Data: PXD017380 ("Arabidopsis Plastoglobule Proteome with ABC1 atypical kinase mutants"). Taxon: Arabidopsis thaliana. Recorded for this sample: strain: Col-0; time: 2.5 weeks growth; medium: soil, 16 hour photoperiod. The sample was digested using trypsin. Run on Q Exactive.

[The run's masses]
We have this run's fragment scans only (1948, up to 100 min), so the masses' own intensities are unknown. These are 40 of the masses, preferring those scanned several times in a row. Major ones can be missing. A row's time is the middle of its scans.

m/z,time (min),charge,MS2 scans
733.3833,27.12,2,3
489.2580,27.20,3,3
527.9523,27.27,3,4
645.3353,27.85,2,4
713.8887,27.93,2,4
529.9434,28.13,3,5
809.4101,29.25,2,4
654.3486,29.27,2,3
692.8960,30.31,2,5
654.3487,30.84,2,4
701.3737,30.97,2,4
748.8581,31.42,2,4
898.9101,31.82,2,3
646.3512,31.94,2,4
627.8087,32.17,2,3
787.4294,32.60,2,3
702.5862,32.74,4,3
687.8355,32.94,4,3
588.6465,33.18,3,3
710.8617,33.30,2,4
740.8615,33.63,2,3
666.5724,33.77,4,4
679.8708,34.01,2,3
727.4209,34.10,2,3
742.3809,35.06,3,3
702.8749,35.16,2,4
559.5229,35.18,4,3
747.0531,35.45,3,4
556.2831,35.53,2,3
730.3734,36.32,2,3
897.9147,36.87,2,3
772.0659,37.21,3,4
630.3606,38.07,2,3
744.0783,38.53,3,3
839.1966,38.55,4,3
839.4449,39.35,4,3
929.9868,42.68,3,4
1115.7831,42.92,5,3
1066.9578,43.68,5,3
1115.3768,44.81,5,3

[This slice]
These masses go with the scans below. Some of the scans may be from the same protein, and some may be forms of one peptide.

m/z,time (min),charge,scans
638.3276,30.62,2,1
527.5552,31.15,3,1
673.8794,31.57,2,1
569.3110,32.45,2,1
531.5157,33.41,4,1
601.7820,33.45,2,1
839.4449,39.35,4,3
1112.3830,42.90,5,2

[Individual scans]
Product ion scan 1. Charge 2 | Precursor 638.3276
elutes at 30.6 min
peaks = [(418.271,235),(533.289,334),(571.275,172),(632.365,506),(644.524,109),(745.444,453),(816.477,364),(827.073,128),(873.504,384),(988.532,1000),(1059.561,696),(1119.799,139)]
What each peak is: 533.289 [y(5)], 873.504 [y(8)], 988.532 [y(9)]
Best candidate: ASEDLNIVAESK (90%)

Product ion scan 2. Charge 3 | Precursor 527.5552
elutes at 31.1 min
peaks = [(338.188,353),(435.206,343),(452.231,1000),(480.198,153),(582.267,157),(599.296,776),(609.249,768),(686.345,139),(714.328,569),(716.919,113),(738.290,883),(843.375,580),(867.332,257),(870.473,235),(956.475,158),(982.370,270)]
What each peak is: 338.188 [y(2)], 435.206 [y(3)-NH3], 452.231 [y(3)], 582.267 [y(4)-NH3], 599.296 [y(4)], 609.249 [b(6)], 714.328 [y(5)], 738.290 [b(7)], 843.375 [y(6)], 867.332 [b(8)], 982.370 [b(9)]
Best candidate: SIPSAEEEDFNYR, carrying an aluminium ion in place of three protons (+23.958 Da) at an undetermined site (90%)

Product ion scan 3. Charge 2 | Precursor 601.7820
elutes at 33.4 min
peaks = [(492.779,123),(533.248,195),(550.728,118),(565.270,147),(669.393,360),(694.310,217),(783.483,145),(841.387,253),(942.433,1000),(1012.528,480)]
What each peak is: 565.270 [y(4)], 694.310 [y(5)], 841.387 [y(6)], 942.433 [y(7)]
Best candidate: M[Oxidation]ITFEEFNR (99%)

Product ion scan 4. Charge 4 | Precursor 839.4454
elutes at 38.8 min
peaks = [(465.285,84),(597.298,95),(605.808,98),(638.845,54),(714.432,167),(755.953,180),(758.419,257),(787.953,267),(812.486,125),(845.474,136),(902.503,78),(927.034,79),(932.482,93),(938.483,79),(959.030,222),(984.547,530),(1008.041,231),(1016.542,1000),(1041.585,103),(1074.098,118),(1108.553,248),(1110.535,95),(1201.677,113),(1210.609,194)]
What each peak is: -
Best candidate: not identified

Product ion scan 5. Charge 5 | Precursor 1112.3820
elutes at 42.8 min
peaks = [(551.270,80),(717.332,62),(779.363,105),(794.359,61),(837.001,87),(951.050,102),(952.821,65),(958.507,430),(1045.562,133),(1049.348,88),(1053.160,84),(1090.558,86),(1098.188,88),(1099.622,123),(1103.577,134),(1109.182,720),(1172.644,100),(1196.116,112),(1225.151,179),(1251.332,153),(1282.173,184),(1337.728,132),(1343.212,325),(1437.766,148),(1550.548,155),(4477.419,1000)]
What each peak is: -
Best candidate: unidentified

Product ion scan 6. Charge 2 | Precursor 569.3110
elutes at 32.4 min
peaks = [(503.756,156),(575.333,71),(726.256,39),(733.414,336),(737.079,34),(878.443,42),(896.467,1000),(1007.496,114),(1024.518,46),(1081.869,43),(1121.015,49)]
What each peak is: 503.756 [y(8)-H2O^2], 575.333 [y(4)], 733.414 [y(6)], 878.443 [y(7)-H2O], 896.467 [y(7)], 1007.496 [y(8)-NH3], 1024.518 [y(8)]
Best candidate: IQYGTLC[Propionamide]IR (70%); or something unlisted (30%)

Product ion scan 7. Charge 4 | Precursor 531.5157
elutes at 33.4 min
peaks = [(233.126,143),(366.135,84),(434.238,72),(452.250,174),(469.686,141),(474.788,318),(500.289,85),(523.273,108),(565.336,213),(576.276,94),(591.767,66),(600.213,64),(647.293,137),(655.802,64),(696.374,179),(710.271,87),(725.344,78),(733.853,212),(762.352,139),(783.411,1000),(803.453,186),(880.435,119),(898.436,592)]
What each peak is: 469.686 [y(8)-NH3^2], 591.767 [y(11)^2], 600.213 [y(5)], 647.293 [y(12)-NH3^2], 655.802 [y(12)^2], 696.374 [b(8)-H2O], 710.271 [y(6)-H2O], 725.344 [y(14)-NH3^2], 733.853 [y(14)^2]
Best candidate: AGISNLTGVQGAVNIQGEDQK with an aluminium ion in place of three protons (+23.958 Da) (unlocalised) (40%); or something unlisted (60%)

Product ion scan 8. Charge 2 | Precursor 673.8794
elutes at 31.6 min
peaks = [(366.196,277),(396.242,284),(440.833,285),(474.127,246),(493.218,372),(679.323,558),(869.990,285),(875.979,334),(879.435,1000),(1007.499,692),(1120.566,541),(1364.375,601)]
What each peak is: 493.218 [y(4)], 679.323 [y(6)], 879.435 [y(8)], 1007.499 [y(9)], 1120.566 [y(10)]
Best candidate: ILIQTVSVSGC[Carbamidomethyl]R[Methyl] (40%); or something unlisted (60%)

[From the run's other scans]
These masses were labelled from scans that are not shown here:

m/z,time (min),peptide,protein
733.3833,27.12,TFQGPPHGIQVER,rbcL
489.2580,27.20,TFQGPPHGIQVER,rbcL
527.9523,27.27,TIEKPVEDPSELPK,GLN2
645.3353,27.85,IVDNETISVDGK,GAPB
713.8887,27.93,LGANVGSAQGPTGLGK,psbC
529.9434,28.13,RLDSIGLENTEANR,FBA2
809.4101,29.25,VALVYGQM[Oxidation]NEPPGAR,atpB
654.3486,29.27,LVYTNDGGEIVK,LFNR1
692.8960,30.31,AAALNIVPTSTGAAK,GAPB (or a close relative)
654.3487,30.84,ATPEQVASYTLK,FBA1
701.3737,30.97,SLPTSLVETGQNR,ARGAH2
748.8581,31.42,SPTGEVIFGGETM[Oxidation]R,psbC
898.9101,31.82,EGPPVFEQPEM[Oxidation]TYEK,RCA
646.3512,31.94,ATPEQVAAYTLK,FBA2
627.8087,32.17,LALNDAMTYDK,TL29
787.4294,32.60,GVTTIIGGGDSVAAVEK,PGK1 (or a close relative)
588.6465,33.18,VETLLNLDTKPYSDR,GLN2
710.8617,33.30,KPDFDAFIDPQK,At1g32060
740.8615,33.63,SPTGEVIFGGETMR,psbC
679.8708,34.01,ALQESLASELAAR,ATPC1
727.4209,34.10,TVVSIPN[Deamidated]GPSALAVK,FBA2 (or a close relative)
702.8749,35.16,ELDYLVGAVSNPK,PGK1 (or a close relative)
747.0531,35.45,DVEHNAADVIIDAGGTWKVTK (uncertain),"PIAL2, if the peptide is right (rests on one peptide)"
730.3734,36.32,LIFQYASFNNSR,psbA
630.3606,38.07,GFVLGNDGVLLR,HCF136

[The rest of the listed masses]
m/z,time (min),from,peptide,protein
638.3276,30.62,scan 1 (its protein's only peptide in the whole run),ASEDLNIVAESK,WDL4 (rests on one peptide)
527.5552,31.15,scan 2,"SIPSAEEEDFNYR, carrying an aluminium ion in place of three protons (+23.958 Da) at an undetermined site",HCF136
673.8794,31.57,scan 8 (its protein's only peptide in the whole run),ILIQTVSVSGC[Carbamidomethyl]R[Methyl] (only a guess),"DAAT, if the peptide is right (rests on one peptide)"
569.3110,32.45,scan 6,IQYGTLC[Propionamide]IR (uncertain),"PGLP1B (or a close relative), if the peptide is right"
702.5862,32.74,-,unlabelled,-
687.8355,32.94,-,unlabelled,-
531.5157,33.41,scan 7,AGISNLTGVQGAVNIQGEDQK with an aluminium ion in place of three protons (+23.958 Da) (unlocalised) (only a guess),"CFBP1, if the peptide is right"
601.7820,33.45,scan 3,M[Oxidation]ITFEEFNR,At1g21440 (Q501F7)
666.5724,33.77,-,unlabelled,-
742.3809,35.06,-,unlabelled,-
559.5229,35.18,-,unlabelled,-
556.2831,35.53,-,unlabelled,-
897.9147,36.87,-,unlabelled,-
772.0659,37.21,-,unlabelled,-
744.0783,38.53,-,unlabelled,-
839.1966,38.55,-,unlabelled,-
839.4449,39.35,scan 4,unlabelled,-
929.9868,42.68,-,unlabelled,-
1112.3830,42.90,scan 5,unlabelled,-
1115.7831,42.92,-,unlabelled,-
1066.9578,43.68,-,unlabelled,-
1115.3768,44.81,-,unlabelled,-